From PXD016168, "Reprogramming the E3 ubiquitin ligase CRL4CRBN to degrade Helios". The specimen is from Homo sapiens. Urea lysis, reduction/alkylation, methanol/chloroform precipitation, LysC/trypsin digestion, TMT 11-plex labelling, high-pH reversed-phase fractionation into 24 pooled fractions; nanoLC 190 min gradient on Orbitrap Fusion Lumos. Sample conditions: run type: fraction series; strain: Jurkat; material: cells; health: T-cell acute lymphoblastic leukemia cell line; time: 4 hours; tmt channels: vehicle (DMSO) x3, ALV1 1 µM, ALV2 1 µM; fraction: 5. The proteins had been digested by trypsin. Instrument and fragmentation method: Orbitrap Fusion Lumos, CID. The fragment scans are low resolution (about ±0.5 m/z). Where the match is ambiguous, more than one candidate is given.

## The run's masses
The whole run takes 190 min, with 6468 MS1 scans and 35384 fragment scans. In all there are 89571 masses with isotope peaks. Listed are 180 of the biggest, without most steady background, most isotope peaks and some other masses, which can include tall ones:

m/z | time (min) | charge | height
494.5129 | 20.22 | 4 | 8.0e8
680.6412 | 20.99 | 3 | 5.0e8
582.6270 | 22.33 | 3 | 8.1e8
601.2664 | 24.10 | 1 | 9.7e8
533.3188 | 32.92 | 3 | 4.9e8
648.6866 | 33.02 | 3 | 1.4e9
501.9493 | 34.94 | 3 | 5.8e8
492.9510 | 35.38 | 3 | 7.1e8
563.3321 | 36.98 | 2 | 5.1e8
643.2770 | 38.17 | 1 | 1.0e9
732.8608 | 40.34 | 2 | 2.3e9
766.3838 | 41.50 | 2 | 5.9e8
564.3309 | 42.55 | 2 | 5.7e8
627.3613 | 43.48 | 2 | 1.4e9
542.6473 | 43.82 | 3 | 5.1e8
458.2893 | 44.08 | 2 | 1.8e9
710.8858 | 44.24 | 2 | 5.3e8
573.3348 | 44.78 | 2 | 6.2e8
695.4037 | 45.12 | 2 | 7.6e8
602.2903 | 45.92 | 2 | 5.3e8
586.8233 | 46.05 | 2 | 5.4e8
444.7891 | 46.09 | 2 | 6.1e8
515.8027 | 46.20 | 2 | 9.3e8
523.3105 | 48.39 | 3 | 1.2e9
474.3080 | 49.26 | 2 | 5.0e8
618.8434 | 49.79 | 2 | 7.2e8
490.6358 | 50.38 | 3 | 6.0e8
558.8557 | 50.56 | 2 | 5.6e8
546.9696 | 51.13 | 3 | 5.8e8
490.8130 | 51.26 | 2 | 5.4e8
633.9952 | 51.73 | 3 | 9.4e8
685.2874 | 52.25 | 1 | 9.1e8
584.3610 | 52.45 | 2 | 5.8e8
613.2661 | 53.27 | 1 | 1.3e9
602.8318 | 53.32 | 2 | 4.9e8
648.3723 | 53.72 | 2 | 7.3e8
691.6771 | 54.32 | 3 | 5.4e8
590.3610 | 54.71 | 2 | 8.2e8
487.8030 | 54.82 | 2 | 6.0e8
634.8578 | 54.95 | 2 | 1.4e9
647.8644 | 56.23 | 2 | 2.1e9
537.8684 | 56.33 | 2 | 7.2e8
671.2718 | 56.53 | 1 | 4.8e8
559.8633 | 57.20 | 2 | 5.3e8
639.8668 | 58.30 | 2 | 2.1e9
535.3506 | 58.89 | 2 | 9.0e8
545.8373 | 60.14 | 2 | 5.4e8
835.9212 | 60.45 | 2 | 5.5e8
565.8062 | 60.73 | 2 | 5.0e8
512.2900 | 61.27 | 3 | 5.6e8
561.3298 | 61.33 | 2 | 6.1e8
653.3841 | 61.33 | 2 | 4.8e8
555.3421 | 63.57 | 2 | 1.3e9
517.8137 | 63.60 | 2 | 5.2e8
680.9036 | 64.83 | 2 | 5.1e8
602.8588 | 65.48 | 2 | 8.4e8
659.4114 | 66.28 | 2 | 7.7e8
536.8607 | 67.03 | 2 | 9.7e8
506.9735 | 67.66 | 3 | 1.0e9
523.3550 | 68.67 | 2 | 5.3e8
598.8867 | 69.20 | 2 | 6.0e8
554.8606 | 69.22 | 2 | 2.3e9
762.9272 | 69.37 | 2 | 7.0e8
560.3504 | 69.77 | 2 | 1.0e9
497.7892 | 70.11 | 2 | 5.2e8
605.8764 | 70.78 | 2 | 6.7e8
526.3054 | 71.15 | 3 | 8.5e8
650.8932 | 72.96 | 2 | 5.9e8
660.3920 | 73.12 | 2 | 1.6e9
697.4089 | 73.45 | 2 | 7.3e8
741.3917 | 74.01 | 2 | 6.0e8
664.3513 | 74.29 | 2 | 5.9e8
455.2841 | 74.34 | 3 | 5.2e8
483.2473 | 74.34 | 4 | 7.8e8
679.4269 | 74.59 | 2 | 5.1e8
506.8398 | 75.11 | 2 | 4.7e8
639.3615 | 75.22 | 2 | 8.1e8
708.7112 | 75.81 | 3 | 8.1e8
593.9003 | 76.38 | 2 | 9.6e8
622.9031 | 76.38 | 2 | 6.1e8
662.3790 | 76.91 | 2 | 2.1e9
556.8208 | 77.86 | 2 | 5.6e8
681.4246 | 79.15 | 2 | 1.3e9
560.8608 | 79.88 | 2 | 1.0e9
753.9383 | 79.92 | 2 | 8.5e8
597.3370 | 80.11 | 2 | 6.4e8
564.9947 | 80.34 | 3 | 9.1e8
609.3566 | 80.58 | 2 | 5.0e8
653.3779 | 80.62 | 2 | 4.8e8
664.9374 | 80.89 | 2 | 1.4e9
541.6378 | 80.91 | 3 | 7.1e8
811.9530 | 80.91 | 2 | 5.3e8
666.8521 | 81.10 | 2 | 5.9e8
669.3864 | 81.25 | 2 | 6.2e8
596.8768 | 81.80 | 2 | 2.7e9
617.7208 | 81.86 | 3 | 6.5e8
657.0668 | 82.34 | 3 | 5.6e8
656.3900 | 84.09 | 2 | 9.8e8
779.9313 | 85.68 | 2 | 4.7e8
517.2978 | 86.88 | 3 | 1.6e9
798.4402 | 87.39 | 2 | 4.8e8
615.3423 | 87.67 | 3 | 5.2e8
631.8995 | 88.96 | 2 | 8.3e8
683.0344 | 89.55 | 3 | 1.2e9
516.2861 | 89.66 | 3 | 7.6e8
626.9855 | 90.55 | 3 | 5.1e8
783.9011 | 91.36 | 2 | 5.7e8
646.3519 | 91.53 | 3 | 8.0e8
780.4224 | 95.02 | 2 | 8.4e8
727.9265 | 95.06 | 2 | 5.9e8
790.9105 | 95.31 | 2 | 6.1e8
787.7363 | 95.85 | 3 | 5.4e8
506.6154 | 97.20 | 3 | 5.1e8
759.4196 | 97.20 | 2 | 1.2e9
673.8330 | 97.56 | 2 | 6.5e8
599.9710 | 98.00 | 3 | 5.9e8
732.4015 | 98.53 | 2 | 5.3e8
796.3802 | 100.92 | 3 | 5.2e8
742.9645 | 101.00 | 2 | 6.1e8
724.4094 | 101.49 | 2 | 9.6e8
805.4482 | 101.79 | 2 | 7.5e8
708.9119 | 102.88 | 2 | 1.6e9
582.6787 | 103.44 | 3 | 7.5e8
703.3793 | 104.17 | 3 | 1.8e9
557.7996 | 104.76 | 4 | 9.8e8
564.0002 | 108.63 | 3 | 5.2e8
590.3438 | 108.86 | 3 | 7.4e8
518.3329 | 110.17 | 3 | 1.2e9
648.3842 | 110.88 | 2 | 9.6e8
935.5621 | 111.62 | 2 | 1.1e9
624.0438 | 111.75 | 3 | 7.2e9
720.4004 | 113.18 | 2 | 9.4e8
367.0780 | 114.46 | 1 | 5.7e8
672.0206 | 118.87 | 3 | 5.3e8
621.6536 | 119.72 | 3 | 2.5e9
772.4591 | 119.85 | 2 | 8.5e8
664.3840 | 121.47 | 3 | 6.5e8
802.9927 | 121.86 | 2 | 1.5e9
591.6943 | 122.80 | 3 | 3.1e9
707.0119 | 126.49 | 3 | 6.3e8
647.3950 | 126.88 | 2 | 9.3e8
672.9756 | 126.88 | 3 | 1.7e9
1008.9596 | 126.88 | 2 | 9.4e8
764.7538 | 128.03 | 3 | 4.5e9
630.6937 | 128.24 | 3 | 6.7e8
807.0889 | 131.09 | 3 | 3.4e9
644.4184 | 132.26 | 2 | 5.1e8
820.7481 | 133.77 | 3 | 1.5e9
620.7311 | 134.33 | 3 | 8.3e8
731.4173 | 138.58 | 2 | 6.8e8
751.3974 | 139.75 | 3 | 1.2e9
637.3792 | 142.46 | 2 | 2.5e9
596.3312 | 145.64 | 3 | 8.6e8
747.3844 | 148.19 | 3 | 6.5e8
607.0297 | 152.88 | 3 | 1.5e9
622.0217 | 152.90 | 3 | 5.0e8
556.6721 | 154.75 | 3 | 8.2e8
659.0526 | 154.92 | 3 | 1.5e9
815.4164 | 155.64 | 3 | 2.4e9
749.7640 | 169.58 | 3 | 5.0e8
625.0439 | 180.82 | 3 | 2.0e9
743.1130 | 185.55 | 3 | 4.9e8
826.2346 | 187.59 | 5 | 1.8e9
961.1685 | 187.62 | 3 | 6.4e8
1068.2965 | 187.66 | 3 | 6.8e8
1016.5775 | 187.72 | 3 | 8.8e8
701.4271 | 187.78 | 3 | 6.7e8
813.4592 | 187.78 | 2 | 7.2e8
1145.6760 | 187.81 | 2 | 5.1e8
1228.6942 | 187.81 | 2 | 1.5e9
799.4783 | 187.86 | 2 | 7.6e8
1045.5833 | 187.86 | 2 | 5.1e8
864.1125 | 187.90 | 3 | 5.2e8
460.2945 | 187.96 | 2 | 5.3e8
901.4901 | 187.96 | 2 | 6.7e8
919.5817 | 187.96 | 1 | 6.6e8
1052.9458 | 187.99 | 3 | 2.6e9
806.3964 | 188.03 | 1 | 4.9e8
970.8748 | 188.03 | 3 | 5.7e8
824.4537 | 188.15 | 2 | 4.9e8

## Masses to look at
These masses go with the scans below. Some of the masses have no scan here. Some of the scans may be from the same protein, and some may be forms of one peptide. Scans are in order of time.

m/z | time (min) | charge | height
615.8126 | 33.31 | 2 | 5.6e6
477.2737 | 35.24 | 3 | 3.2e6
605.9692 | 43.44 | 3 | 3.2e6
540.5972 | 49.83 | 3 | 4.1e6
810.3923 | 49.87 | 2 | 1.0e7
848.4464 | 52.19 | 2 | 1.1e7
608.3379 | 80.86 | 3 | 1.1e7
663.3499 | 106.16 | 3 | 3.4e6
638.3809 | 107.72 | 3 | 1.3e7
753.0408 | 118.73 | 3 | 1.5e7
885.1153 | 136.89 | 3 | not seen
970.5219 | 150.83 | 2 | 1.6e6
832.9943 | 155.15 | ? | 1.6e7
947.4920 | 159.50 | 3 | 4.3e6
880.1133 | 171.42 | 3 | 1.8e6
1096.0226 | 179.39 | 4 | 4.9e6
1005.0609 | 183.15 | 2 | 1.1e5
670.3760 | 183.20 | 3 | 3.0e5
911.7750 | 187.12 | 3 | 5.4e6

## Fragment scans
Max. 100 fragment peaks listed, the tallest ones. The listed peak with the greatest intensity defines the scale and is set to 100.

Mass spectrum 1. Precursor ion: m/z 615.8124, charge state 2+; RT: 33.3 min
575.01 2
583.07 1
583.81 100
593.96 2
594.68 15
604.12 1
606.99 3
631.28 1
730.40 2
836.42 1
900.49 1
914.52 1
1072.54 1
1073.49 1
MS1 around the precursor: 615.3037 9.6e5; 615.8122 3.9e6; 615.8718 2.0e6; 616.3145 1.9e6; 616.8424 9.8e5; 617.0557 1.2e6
Ion assignments:
- 606.99: parent-H2O++
Proposed sequence: [TMT6plex]-M[Oxidation]ITMYGNR (confidence 35%) / [TMT6plex]-MITM[Oxidation]YGNR (confidence 25%) / other (confidence 40%)
Protein: Exportin-7 (XPO7, Q9UIA9), if the peptide is right

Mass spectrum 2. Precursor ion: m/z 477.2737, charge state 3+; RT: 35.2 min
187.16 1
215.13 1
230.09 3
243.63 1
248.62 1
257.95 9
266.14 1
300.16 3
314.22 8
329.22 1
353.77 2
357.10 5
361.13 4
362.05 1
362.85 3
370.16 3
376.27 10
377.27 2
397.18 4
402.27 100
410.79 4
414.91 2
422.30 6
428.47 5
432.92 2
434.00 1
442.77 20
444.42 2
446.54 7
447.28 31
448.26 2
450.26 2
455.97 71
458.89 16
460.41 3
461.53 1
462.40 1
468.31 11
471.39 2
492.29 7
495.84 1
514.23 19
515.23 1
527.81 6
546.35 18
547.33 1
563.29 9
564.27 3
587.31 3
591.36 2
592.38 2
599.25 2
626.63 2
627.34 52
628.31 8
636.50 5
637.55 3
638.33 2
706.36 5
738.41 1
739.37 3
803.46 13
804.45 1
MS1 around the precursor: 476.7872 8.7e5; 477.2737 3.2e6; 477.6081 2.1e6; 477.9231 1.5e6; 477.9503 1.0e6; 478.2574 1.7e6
Ion assignments:
- 257.95: b2++
- 314.22: b3++
- 362.85: b4++
- 376.27: y1+
- 402.27: y5++
- 442.77: b5++
- 447.28: y2+
- 448.26: y2+ isotope
- 458.89: y6++
- 492.29: b6++
- 514.23: b2+
- 515.23: b2+ isotope
- 546.35: y3+
- 547.33: y3+ isotope
- 599.25: a3+
- 627.34: b3+
- 628.31: b3+ isotope
- 803.46: y5+
- 804.45: y5+ isotope
Proposed sequence: [TMT6plex]-M[Oxidation]HLPC[Carbamidomethyl]VAK[TMT6plex] (confidence 99%)
Protein: Non-structural maintenance of chromosomes element 1 homolog (NSMCE1, Q8WV22)

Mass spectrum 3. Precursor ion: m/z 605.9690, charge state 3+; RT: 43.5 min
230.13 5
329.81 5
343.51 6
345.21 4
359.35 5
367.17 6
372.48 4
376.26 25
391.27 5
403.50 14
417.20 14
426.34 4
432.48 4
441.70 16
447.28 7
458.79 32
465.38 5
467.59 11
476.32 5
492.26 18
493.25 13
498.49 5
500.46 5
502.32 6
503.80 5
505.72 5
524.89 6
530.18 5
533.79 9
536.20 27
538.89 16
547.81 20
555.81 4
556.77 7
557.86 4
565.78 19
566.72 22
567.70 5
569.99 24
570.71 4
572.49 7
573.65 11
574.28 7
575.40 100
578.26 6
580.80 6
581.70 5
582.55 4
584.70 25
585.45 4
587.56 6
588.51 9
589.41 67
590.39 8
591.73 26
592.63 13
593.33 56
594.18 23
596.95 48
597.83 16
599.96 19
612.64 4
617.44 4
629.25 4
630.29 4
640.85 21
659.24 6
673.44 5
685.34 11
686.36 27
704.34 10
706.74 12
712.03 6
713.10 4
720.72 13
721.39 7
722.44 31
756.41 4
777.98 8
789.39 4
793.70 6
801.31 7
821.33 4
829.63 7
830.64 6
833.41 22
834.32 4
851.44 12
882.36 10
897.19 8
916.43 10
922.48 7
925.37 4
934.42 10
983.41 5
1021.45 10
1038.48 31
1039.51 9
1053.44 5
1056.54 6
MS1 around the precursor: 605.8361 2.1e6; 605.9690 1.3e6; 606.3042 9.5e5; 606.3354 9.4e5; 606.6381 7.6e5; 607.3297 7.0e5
Ion assignments:
- 367.17: b1+
- 376.26: y1+
- 417.20: b5++
- 441.70: y5++
- 458.79: b6-H2O++
- 467.59: b6++
- 492.26: y6++
- 502.32: a2+
- 530.18: b2+
- 536.20: y2+
- 538.89: b7-H2O++
- 547.81: b7++
- 565.78: y7++
- 575.40: y3-H2O+
- 593.33: y3+
- 594.18: y3+ isotope
- 599.96: parent-H2O+++
- 640.85: b9++
- 686.36: b4+
- 704.34: y4-H2O+
- 720.72: b10++
- 722.44: y4+
- 833.41: b5+
- 834.32: b5+ isotope
- 882.36: y5+
- 916.43: b6-H2O+
- 934.42: b6+
- 983.41: y6+
Proposed sequence: [TMT6plex]-HYGVFTC[Carbamidomethyl]EGC[Carbamidomethyl]K[TMT6plex] (confidence 99%)
Protein: Nuclear receptor subfamily 2 group F member 6 (NR2F6, P10588)

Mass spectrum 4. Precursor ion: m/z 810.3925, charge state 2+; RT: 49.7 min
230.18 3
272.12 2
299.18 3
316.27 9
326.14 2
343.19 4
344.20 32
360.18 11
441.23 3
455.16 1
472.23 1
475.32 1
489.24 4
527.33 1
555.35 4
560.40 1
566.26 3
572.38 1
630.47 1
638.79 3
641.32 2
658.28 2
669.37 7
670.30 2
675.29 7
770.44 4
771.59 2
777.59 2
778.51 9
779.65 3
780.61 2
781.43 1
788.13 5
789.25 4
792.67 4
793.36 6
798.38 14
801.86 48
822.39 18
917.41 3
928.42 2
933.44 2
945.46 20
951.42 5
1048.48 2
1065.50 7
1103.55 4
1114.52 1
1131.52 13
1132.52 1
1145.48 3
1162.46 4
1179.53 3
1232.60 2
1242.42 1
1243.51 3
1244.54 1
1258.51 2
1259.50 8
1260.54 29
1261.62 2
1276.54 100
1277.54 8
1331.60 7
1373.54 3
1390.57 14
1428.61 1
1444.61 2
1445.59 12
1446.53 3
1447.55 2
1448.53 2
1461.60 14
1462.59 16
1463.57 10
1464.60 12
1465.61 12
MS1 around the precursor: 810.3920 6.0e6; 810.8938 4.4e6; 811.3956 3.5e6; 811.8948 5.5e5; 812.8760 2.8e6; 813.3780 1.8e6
Ion assignments:
- 316.27: a1+
- 343.19: y3-NH3+
- 344.20: b1+
- 360.18: y3+
- 441.23: b2+
- 489.24: y4+
- 527.33: a3+
- 555.35: b3+
- 638.79: y10++
- 669.37: b4+
- 670.30: b4+ isotope
- 675.29: y5+
- 770.44: a5+
- 798.38: b5+
- 801.86: parent-H2O++
- 822.39: y6+
- 917.41: a6+
- 933.44: y7-H2O+
- 945.46: b6+
- 951.42: y7+
- 1065.50: y8+
- 1103.55: a7+
- 1131.52: b7+
- 1132.52: b7+ isotope
- 1162.46: y9-NH3+
- 1179.53: y9+
- 1243.51: b8-NH3+
- 1244.54: b8-NH3+ isotope
- 1258.51: y10-H2O+
- 1259.50: y10-NH3+
- 1260.54: b8+
- 1261.62: b8+ isotope
- 1276.54: y10+
- 1277.54: y10+ isotope
- 1331.60: b9+
- 1445.59: b10+
- 1446.53: b10+ isotope
Proposed sequence: [TMT6plex]-NPNNEFWEANR (confidence 99%)
Protein: U2 small nuclear ribonucleoprotein auxiliary factor 35 kDa subunit-related protein 1 (ZRSR2P1, Q15695) (or a close relative)

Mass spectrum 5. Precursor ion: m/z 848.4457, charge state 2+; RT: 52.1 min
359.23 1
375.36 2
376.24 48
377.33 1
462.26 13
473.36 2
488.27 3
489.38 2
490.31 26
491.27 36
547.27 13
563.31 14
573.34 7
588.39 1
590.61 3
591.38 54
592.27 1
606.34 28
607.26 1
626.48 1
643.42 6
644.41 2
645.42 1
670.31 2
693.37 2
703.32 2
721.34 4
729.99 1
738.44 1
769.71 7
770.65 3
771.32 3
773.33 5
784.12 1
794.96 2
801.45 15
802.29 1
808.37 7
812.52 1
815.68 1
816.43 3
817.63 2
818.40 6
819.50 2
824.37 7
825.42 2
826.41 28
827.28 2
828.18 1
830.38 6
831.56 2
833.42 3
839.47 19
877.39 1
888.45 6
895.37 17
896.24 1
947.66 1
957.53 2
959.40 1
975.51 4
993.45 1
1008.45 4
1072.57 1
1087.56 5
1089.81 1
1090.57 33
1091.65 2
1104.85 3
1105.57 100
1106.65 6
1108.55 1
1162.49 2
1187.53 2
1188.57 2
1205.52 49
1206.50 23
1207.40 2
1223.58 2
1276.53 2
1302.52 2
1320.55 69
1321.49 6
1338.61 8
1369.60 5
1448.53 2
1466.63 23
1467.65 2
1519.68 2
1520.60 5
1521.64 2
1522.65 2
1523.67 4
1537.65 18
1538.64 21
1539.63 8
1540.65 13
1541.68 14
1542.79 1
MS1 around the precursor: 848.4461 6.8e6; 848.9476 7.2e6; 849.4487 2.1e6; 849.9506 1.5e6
Ion assignments:
- 376.24: y1+
- 377.33: y1+ isotope
- 462.26: a2+
- 490.31: b2+
- 491.27: y2+
- 563.31: a3+
- 573.34: b3-H2O+
- 591.38: b3+
- 592.27: b3+ isotope
- 606.34: y3+
- 607.26: y3+ isotope
- 721.34: y4+
- 801.45: b5+
- 802.29: b5+ isotope
- 808.37: y5+
- 839.47: parent-H2O++
- 888.45: b6+
- 895.37: y6+
- 896.24: y6+ isotope
- 975.51: b7+
- 1008.45: y7+
- 1087.56: y8-H2O+
- 1090.57: b8+
- 1091.65: b8+ isotope
- 1105.57: y8+
- 1106.65: y8+ isotope
- 1205.52: b9+
- 1320.55: b10+
- 1321.49: b10+ isotope
- 1369.60: y10+
Proposed sequence: [TMT6plex]-PYTPISSDDDK[TMT6plex] (confidence 99%)
Protein: NADH-cytochrome b5 reductase 3 (CYB5R3, P00387)

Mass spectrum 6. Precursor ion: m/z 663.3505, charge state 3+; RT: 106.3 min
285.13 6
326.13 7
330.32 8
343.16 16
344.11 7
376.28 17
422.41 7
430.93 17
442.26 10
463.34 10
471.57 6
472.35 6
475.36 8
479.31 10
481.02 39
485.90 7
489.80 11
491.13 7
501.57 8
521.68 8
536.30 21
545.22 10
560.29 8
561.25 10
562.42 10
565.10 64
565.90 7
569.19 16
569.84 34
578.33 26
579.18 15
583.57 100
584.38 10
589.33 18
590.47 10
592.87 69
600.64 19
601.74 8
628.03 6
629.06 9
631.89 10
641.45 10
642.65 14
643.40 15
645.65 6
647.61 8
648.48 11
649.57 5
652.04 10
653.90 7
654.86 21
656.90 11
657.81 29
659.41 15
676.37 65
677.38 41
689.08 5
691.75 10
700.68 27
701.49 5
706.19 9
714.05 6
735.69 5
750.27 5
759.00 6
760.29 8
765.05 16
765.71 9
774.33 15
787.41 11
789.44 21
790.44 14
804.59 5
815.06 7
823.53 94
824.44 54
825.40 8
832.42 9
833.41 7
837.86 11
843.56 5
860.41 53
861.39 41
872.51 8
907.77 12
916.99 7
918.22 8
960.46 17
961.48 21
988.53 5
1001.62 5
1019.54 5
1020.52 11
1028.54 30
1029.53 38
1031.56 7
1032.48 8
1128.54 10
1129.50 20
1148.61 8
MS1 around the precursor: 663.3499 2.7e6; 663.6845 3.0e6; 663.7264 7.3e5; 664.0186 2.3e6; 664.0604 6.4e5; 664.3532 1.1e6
Ion assignments:
- 343.16: y3+
- 442.26: y4+
- 463.34: a2+
- 481.02: y8++
- 491.13: b2+
- 560.29: b3-H2O+
- 561.25: b3-NH3+
- 565.10: y10++
- 578.33: b3+
- 583.57: b9++
- 589.33: y5+
- 600.64: y11++
- 656.90: b10++
- 676.37: y6+
- 700.68: b11++
- 706.19: y13++
- 765.05: b12-H2O++
- 789.44: b5+
- 790.44: b5+ isotope
- 823.53: y7+ or b13++
- 832.42: a6+
- 860.41: b6+
- 907.77: b15++
- 960.46: y8+
- 1028.54: b8+
- 1031.56: y9+
- 1128.54: y10+
Proposed sequence: [TMT6plex]-NFSPNAPAHFSFVPAR (confidence 99%)
Protein: Microtubule-associated serine/threonine-protein kinase 2 (MAST2, Q6P0Q8)

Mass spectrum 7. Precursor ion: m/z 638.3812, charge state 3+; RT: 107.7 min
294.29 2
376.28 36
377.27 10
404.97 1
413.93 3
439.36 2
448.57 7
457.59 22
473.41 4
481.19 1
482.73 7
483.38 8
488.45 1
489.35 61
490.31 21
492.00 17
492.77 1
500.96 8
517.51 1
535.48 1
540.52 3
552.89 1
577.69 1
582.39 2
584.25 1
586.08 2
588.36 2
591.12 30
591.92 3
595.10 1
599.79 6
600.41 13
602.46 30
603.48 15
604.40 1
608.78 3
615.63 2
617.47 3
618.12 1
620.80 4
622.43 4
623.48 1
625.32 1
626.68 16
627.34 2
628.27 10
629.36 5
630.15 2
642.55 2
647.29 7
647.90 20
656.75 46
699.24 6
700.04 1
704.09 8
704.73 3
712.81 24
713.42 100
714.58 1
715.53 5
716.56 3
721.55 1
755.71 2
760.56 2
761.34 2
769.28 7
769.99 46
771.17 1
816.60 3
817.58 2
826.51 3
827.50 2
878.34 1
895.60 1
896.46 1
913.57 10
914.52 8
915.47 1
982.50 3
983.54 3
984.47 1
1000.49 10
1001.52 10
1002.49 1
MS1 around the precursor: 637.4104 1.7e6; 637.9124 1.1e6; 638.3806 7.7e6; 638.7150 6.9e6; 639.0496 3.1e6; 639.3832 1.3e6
Ion assignments:
- 376.28: y1+
- 377.27: y1+ isotope
- 457.59: y6++ or b6++
- 489.35: y2+
- 490.31: y2+ isotope
- 492.00: y7-H2O++ or b7-H2O++
- 500.96: y7++ or b7++
- 599.79: b9++
- 602.46: y3+
- 603.48: y3+ isotope
- 628.27: b3+
- 629.36: b3+ isotope
- 647.29: b10-H2O++
- 656.75: b10++
- 704.09: b11-H2O++
- 712.81: b11++
- 715.53: y4+
- 816.60: y5+
- 826.51: b5+
- 827.50: b5+ isotope
- 913.57: y6+
- 982.50: b7-H2O+
- 1000.49: b7+
Proposed sequence: [TMT6plex]-HNFPTSSPTLLIK[TMT6plex] (confidence 99%)
Protein: U2 small nuclear ribonucleoprotein auxiliary factor 35 kDa subunit-related protein 1 (ZRSR2P1, Q15695) (or a close relative)

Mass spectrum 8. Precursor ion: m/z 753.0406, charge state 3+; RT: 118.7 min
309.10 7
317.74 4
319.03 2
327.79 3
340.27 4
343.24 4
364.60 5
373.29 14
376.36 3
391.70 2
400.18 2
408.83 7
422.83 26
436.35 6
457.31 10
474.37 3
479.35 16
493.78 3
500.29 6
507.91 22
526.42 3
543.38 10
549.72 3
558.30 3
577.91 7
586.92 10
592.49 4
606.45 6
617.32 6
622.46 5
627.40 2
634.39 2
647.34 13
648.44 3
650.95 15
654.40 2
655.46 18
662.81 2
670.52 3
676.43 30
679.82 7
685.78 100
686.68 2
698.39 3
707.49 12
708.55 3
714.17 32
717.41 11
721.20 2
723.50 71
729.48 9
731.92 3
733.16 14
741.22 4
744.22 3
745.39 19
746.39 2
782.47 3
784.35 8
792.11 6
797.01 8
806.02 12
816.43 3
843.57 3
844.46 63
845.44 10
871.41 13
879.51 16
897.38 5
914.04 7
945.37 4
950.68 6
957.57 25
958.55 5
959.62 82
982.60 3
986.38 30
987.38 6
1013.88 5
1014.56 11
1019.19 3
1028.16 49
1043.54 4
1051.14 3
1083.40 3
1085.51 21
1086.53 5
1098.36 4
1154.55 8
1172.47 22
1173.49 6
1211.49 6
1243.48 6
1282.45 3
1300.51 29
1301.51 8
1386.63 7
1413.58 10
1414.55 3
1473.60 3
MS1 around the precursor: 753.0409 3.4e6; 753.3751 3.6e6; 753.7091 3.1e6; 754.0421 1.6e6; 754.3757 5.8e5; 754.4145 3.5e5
Ion assignments:
- 376.36: y1+
- 422.83: b7++
- 479.35: b8++
- 507.91: b9++
- 543.38: b10++
- 586.92: y8++
- 622.46: y9++
- 650.95: y10++
- 707.49: y11++
- 844.46: b7+
- 845.44: b7+ isotope
- 957.57: b8+
- 958.55: b8+ isotope
- 1014.56: b9+
- 1028.16: y6+
- 1085.51: b10+
- 1086.53: b10+ isotope
- 1154.55: y8-H2O+
- 1172.47: y8+
- 1173.49: y8+ isotope
- 1243.48: y9+
- 1300.51: y10+
- 1301.51: y10+ isotope
- 1413.58: y11+
- 1414.55: y11+ isotope
Proposed sequence: [Acetyl]-M[Oxidation]NVALQELGAGSNM[Oxidation]VEYK[TMT6plex] (confidence 99%)
Protein: Endothelin-converting enzyme 2 (ECE2, P0DPD6)

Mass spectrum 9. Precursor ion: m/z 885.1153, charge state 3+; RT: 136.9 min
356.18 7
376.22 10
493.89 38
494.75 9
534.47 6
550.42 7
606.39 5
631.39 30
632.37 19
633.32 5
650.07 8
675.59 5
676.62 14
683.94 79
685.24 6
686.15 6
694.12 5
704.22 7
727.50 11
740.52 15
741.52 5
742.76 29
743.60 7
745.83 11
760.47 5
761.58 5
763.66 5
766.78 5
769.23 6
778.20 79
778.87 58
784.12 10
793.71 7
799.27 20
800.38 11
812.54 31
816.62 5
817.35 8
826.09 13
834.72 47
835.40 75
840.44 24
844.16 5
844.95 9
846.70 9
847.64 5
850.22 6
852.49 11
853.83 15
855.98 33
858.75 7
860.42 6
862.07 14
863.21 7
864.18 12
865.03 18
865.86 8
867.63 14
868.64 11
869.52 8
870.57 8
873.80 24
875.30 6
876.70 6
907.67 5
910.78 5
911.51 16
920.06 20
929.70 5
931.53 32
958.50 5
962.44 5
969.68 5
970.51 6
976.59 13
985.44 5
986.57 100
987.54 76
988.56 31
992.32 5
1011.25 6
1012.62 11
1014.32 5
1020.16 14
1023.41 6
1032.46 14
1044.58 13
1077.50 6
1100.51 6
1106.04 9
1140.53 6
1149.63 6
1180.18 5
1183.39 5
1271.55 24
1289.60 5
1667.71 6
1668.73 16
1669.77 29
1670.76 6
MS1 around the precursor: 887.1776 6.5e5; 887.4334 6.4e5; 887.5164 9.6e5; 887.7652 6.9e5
Ion assignments:
- 376.22: y1+
- 493.89: y7++
- 534.47: y3+
- 550.42: y8++
- 631.39: y4+
- 760.47: y5+
- 778.20: b13++
- 816.62: y14++
- 834.72: b14++
- 986.57: y7+
- 987.54: y7+ isotope
- 1044.58: y18-H2O++
- 1667.71: b14+
Proposed sequence: [TMT6plex]-NGM[Oxidation]TLLM[Oxidation]MGSADALPEEPSAK[TMT6plex] (confidence 55%) / [TMT6plex]-NGM[Oxidation]TLLMM[Oxidation]GSADALPEEPSAK[TMT6plex] (confidence 25%) / [TMT6plex]-NGMTLLM[Oxidation]M[Oxidation]GSADALPEEPSAK[TMT6plex] (confidence 10%)
Protein: Ubiquitin carboxyl-terminal hydrolase 14 (USP14, P54578)

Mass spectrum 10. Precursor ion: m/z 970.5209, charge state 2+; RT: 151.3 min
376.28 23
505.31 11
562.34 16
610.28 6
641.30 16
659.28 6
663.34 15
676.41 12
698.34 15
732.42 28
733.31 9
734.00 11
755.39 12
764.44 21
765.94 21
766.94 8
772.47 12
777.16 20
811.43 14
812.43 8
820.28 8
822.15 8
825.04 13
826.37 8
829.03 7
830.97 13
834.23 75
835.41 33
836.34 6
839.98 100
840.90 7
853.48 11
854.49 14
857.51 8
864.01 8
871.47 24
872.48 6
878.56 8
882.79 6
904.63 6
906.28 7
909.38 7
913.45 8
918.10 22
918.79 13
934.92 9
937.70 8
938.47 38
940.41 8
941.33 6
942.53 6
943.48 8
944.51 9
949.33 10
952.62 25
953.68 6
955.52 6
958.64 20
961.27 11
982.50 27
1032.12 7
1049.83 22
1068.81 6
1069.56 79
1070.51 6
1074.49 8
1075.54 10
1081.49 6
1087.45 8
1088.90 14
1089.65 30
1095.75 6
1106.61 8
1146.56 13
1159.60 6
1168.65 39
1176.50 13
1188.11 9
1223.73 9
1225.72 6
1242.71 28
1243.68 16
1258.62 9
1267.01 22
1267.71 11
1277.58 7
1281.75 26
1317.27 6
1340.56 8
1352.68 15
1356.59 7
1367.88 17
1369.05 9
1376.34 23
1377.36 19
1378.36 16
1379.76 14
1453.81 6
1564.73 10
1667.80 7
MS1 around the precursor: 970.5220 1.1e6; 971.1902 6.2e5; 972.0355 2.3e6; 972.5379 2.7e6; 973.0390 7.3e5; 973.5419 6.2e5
Ion assignments:
- 376.28: y1+
- 505.31: y2+
- 562.34: y3+
- 641.30: b6-H2O+
- 659.28: b6+
- 663.34: y4+
- 755.39: b7-NH3+
- 764.44: y5+
- 772.47: b7+
- 839.98: y14++
- 853.48: b8-H2O+
- 854.49: b8-NH3+
- 871.47: b8+
- 872.48: b8+ isotope
- 904.63: y15-H2O++
- 913.45: y15++
- 940.41: b9-H2O+
- 958.64: b9+
- 982.50: y7+
- 1069.56: y8+
- 1070.51: y8+ isotope
- 1159.60: b11-NH3+
- 1168.65: y9+
- 1176.50: b11+
- 1277.58: b12+
- 1281.75: y10+
- 1352.68: y11+
- 1453.81: y12+
- 1564.73: b15+
Proposed sequence: NFPQTALVSFATTGEK[TMT6plex] (confidence 99%)
Protein: ER membrane protein complex subunit 1 (EMC1, Q8N766)

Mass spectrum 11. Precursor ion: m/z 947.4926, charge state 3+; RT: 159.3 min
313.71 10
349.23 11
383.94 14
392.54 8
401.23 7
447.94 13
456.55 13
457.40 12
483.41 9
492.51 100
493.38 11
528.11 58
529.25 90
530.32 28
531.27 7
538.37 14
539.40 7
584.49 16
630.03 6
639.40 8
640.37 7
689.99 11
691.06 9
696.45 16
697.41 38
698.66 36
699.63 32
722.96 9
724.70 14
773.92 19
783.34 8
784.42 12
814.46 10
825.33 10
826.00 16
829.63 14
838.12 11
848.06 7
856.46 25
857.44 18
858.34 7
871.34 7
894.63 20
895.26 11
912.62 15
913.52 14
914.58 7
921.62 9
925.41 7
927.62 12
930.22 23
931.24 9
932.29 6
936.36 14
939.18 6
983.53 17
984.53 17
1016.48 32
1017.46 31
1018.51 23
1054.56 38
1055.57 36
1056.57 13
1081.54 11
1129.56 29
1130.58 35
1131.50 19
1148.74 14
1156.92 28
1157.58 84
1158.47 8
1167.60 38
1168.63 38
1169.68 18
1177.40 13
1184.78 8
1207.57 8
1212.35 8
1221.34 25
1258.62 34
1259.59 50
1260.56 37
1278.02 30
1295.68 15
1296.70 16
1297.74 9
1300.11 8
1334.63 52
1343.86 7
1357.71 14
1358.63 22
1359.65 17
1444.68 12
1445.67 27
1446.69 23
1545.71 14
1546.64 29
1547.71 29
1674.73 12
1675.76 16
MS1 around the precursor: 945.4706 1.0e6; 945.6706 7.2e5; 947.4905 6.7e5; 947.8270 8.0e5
Ion assignments:
- 401.23: y3+
- 492.51: b8++
- 529.25: b3+
- 530.32: b3+ isotope
- 538.37: y4+
- 539.40: y4+ isotope
- 630.03: y10++
- 639.40: y5+
- 689.99: b12-H2O++
- 696.45: y6+
- 697.41: b5+
- 722.96: y12++
- 784.42: b6+
- 856.46: y7+
- 912.62: b7+
- 983.53: b8+
- 1016.48: y8+
- 1054.56: b9+
- 1129.56: y9+
- 1156.92: y21++
- 1167.60: b10+
- 1258.62: y10+
- 1295.68: b11+
- 1357.71: y11+
- 1444.68: y12+
- 1545.71: y13+
Proposed sequence: [TMT6plex]-ALDPASQAALQTSVELC[Carbamidomethyl]C[Carbamidomethyl]GTHLLR (confidence 99%)
Protein: Alanine--tRNA ligase, mitochondrial (AARS2, Q5JTZ9)

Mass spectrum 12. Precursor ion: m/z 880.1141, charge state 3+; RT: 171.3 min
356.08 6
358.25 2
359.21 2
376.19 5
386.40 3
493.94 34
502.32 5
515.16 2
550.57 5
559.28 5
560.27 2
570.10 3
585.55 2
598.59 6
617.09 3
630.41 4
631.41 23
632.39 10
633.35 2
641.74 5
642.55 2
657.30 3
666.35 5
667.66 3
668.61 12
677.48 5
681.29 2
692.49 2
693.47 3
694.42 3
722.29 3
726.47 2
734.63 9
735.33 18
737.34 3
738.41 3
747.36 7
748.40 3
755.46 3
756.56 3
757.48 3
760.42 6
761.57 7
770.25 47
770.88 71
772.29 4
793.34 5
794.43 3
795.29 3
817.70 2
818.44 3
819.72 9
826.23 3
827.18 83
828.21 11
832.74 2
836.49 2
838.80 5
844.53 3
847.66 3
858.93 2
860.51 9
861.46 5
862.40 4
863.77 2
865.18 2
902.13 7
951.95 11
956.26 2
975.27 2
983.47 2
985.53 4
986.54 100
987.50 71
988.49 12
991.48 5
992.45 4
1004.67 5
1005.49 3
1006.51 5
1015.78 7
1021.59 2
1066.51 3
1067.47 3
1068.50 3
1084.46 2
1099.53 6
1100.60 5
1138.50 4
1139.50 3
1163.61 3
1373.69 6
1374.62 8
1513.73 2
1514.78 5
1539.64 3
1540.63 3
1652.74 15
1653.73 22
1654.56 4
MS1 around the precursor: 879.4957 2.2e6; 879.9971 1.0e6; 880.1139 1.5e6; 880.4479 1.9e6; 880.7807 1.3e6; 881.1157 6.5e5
Ion assignments:
- 358.25: y1-H2O+
- 376.19: y1+
- 493.94: y7++
- 631.41: y4+
- 632.39: y4+ isotope
- 668.61: b11-H2O++
- 735.33: b12++
- 747.36: b5+
- 748.40: b5+ isotope
- 760.42: y5+
- 770.25: b13++
- 827.18: b14++
- 860.51: b6+
- 861.46: b6+ isotope
- 986.54: y7+
- 987.50: y7+ isotope
- 991.48: b7+
- 992.45: b7+ isotope
- 1099.53: y8+
- 1138.50: b8+
- 1139.50: b8+ isotope
- 1539.64: b13+
- 1540.63: b13+ isotope
- 1652.74: b14+
Proposed sequence: [TMT6plex]-N[Deamidated]GMTLLMM[Oxidation]GSADALPEEPSAK[TMT6plex] (confidence 75%) / [TMT6plex]-N[Deamidated]GMTLLM[Oxidation]MGSADALPEEPSAK[TMT6plex] (confidence 10%) / other (confidence 15%)
Protein: Ubiquitin carboxyl-terminal hydrolase 14 (USP14, P54578)

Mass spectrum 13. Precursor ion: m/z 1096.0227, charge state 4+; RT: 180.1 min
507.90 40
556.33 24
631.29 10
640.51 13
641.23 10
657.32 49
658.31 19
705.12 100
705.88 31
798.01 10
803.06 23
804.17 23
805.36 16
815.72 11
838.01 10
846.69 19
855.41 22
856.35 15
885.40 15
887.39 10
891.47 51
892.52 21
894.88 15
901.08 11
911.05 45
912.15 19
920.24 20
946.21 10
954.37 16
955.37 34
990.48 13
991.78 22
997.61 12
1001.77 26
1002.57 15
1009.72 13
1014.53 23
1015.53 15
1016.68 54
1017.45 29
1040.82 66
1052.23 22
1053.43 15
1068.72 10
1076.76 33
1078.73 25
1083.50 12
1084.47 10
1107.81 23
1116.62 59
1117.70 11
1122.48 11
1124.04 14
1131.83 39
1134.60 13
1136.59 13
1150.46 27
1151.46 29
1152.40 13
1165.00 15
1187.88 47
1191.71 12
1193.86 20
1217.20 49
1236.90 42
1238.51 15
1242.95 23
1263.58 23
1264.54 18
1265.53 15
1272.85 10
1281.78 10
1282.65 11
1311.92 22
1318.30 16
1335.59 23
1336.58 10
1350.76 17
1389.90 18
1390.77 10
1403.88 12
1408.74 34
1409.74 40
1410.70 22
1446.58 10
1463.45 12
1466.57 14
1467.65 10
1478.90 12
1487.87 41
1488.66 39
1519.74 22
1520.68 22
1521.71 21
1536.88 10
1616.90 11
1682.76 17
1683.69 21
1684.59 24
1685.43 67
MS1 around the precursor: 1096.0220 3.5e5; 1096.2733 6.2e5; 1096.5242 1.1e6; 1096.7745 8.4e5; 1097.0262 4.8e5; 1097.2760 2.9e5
Ion assignments:
- 507.90: b7++
- 556.33: b8++
- 640.51: b10++
- 657.32: y5+
- 658.31: y5+ isotope
- 705.12: b11++
- 803.06: b13++
- 846.69: b14++
- 885.40: b6+
- 891.47: y7+
- 892.52: y7+ isotope
- 920.24: b15++
- 990.48: y8+
- 1001.77: b16++
- 1014.53: b7+
- 1015.53: b7+ isotope
- 1016.68: b25+++
- 1052.23: b17++
- 1150.46: y9+
- 1238.51: b20++ or y32+++
- 1263.58: y10+
- 1264.54: y10+ isotope
- 1281.78: b21++
- 1408.74: b11+
- 1519.74: y13+
- 1520.68: y13+ isotope
- 1682.76: y14+
- 1683.69: y14+ isotope
- 1684.59: y29++
Proposed sequence: [TMT6plex]-ERPGSEEPPAEPVSFYTQPFSHYGQALC[Carbamidomethyl]VSFPQPC[Carbamidomethyl]R (confidence 99%)
Protein: Aminopeptidase B (RNPEP, Q9H4A4)

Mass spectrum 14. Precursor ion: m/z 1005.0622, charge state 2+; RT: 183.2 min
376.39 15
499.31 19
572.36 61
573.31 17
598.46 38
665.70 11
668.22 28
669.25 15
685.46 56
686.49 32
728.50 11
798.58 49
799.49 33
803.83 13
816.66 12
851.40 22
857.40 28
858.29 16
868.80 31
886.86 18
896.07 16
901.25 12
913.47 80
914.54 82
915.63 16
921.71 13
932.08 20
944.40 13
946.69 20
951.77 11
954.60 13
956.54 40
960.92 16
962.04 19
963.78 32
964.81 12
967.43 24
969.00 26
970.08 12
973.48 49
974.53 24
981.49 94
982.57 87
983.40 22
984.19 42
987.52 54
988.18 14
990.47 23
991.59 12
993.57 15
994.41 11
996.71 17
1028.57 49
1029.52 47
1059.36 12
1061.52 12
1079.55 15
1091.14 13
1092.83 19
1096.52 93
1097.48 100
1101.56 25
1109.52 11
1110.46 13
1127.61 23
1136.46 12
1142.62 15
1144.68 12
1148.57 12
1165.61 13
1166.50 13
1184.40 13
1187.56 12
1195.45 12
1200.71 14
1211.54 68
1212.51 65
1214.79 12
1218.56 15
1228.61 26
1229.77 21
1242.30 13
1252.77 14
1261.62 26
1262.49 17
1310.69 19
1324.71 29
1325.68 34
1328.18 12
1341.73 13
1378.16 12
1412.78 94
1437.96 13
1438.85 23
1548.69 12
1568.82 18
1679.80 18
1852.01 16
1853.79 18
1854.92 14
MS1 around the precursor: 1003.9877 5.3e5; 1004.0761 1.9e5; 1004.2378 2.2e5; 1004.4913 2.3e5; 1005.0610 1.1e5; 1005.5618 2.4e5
Ion assignments:
- 572.36: b3+
- 573.31: b3+ isotope
- 668.22: y6+
- 669.25: y6+ isotope
- 685.46: b4+
- 686.49: b4+ isotope
- 798.58: b5+
- 851.40: y8-NH3+
- 913.47: b6+
- 981.49: y9+
- 1028.57: b7+
- 1079.55: y10-NH3+
- 1096.52: y10+
- 1200.71: a9+
- 1211.54: y11+
- 1212.51: y11+ isotope
- 1228.61: b9+
- 1229.77: b9+ isotope
- 1324.71: y12+
- 1341.73: b10+
Proposed sequence: [TMT6plex]-TLQLLN[Deamidated]DLSIGYSSVR (confidence 99%)
Protein: Exportin-7 (XPO7, Q9UIA9)

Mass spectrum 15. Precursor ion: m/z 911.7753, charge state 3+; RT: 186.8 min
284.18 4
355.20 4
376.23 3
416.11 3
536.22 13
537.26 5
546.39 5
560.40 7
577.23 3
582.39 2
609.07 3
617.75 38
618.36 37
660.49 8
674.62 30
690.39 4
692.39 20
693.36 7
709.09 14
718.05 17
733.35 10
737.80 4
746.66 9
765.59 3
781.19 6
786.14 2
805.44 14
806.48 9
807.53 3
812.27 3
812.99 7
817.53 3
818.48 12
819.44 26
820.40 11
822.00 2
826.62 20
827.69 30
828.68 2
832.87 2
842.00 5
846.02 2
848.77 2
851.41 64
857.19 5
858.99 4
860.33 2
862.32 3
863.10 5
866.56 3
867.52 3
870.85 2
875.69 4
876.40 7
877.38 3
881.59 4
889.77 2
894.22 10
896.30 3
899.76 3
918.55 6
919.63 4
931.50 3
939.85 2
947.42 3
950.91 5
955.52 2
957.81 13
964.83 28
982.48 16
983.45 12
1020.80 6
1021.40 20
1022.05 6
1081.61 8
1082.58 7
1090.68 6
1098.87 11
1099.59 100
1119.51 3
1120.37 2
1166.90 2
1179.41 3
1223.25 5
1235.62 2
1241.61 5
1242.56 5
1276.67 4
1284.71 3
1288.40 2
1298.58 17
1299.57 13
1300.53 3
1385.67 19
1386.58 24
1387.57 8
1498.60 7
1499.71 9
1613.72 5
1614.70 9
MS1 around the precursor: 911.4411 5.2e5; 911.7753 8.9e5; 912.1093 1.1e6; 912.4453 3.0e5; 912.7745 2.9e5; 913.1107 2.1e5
Ion assignments: no ion series assigned
Proposed sequence: unassigned

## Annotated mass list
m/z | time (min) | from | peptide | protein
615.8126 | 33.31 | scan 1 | [TMT6plex]-M[Oxidation]ITMYGNR (only a guess) | XPO7, if the peptide is right
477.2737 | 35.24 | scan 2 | [TMT6plex]-M[Oxidation]HLPC[Carbamidomethyl]VAK[TMT6plex] | NSMCE1
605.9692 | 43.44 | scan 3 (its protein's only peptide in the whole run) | [TMT6plex]-HYGVFTC[Carbamidomethyl]EGC[Carbamidomethyl]K[TMT6plex] | NR2F6 (rests on one peptide)
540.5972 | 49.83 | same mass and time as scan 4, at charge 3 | [TMT6plex]-NPNNEFWEANR | ZRSR2P1 (or a close relative)
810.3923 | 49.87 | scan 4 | [TMT6plex]-NPNNEFWEANR | ZRSR2P1 (or a close relative)
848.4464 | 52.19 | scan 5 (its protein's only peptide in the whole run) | [TMT6plex]-PYTPISSDDDK[TMT6plex] | CYB5R3 (rests on one peptide)
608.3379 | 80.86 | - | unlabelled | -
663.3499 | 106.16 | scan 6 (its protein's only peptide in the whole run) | [TMT6plex]-NFSPNAPAHFSFVPAR | MAST2 (rests on one peptide)
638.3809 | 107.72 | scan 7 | [TMT6plex]-HNFPTSSPTLLIK[TMT6plex] | ZRSR2P1 (or a close relative)
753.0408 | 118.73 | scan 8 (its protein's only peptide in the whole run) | [Acetyl]-M[Oxidation]NVALQELGAGSNM[Oxidation]VEYK[TMT6plex] | ECE2 (rests on one peptide)
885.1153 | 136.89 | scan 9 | [TMT6plex]-NGM[Oxidation]TLLM[Oxidation]MGSADALPEEPSAK[TMT6plex] (site uncertain) | USP14
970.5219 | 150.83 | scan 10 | NFPQTALVSFATTGEK[TMT6plex] | EMC1
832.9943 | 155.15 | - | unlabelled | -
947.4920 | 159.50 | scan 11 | [TMT6plex]-ALDPASQAALQTSVELC[Carbamidomethyl]C[Carbamidomethyl]GTHLLR | AARS2
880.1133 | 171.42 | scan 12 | [TMT6plex]-N[Deamidated]GMTLLMM[Oxidation]GSADALPEEPSAK[TMT6plex] (site uncertain) | USP14
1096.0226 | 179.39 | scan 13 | [TMT6plex]-ERPGSEEPPAEPVSFYTQPFSHYGQALC[Carbamidomethyl]VSFPQPC[Carbamidomethyl]R | RNPEP
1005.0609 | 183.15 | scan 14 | [TMT6plex]-TLQLLN[Deamidated]DLSIGYSSVR | XPO7
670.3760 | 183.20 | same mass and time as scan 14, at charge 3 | [TMT6plex]-TLQLLN[Deamidated]DLSIGYSSVR | XPO7
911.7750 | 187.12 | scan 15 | unlabelled | -

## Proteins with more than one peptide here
- Scans 4 and 7: 2 peptides of U2 small nuclear ribonucleoprotein auxiliary factor 35 kDa subunit-related protein 1 (ZRSR2P1, Q15695). These scans cover residues 196-208 and 339-349 of its 479 residues. Each could also come from a close relative.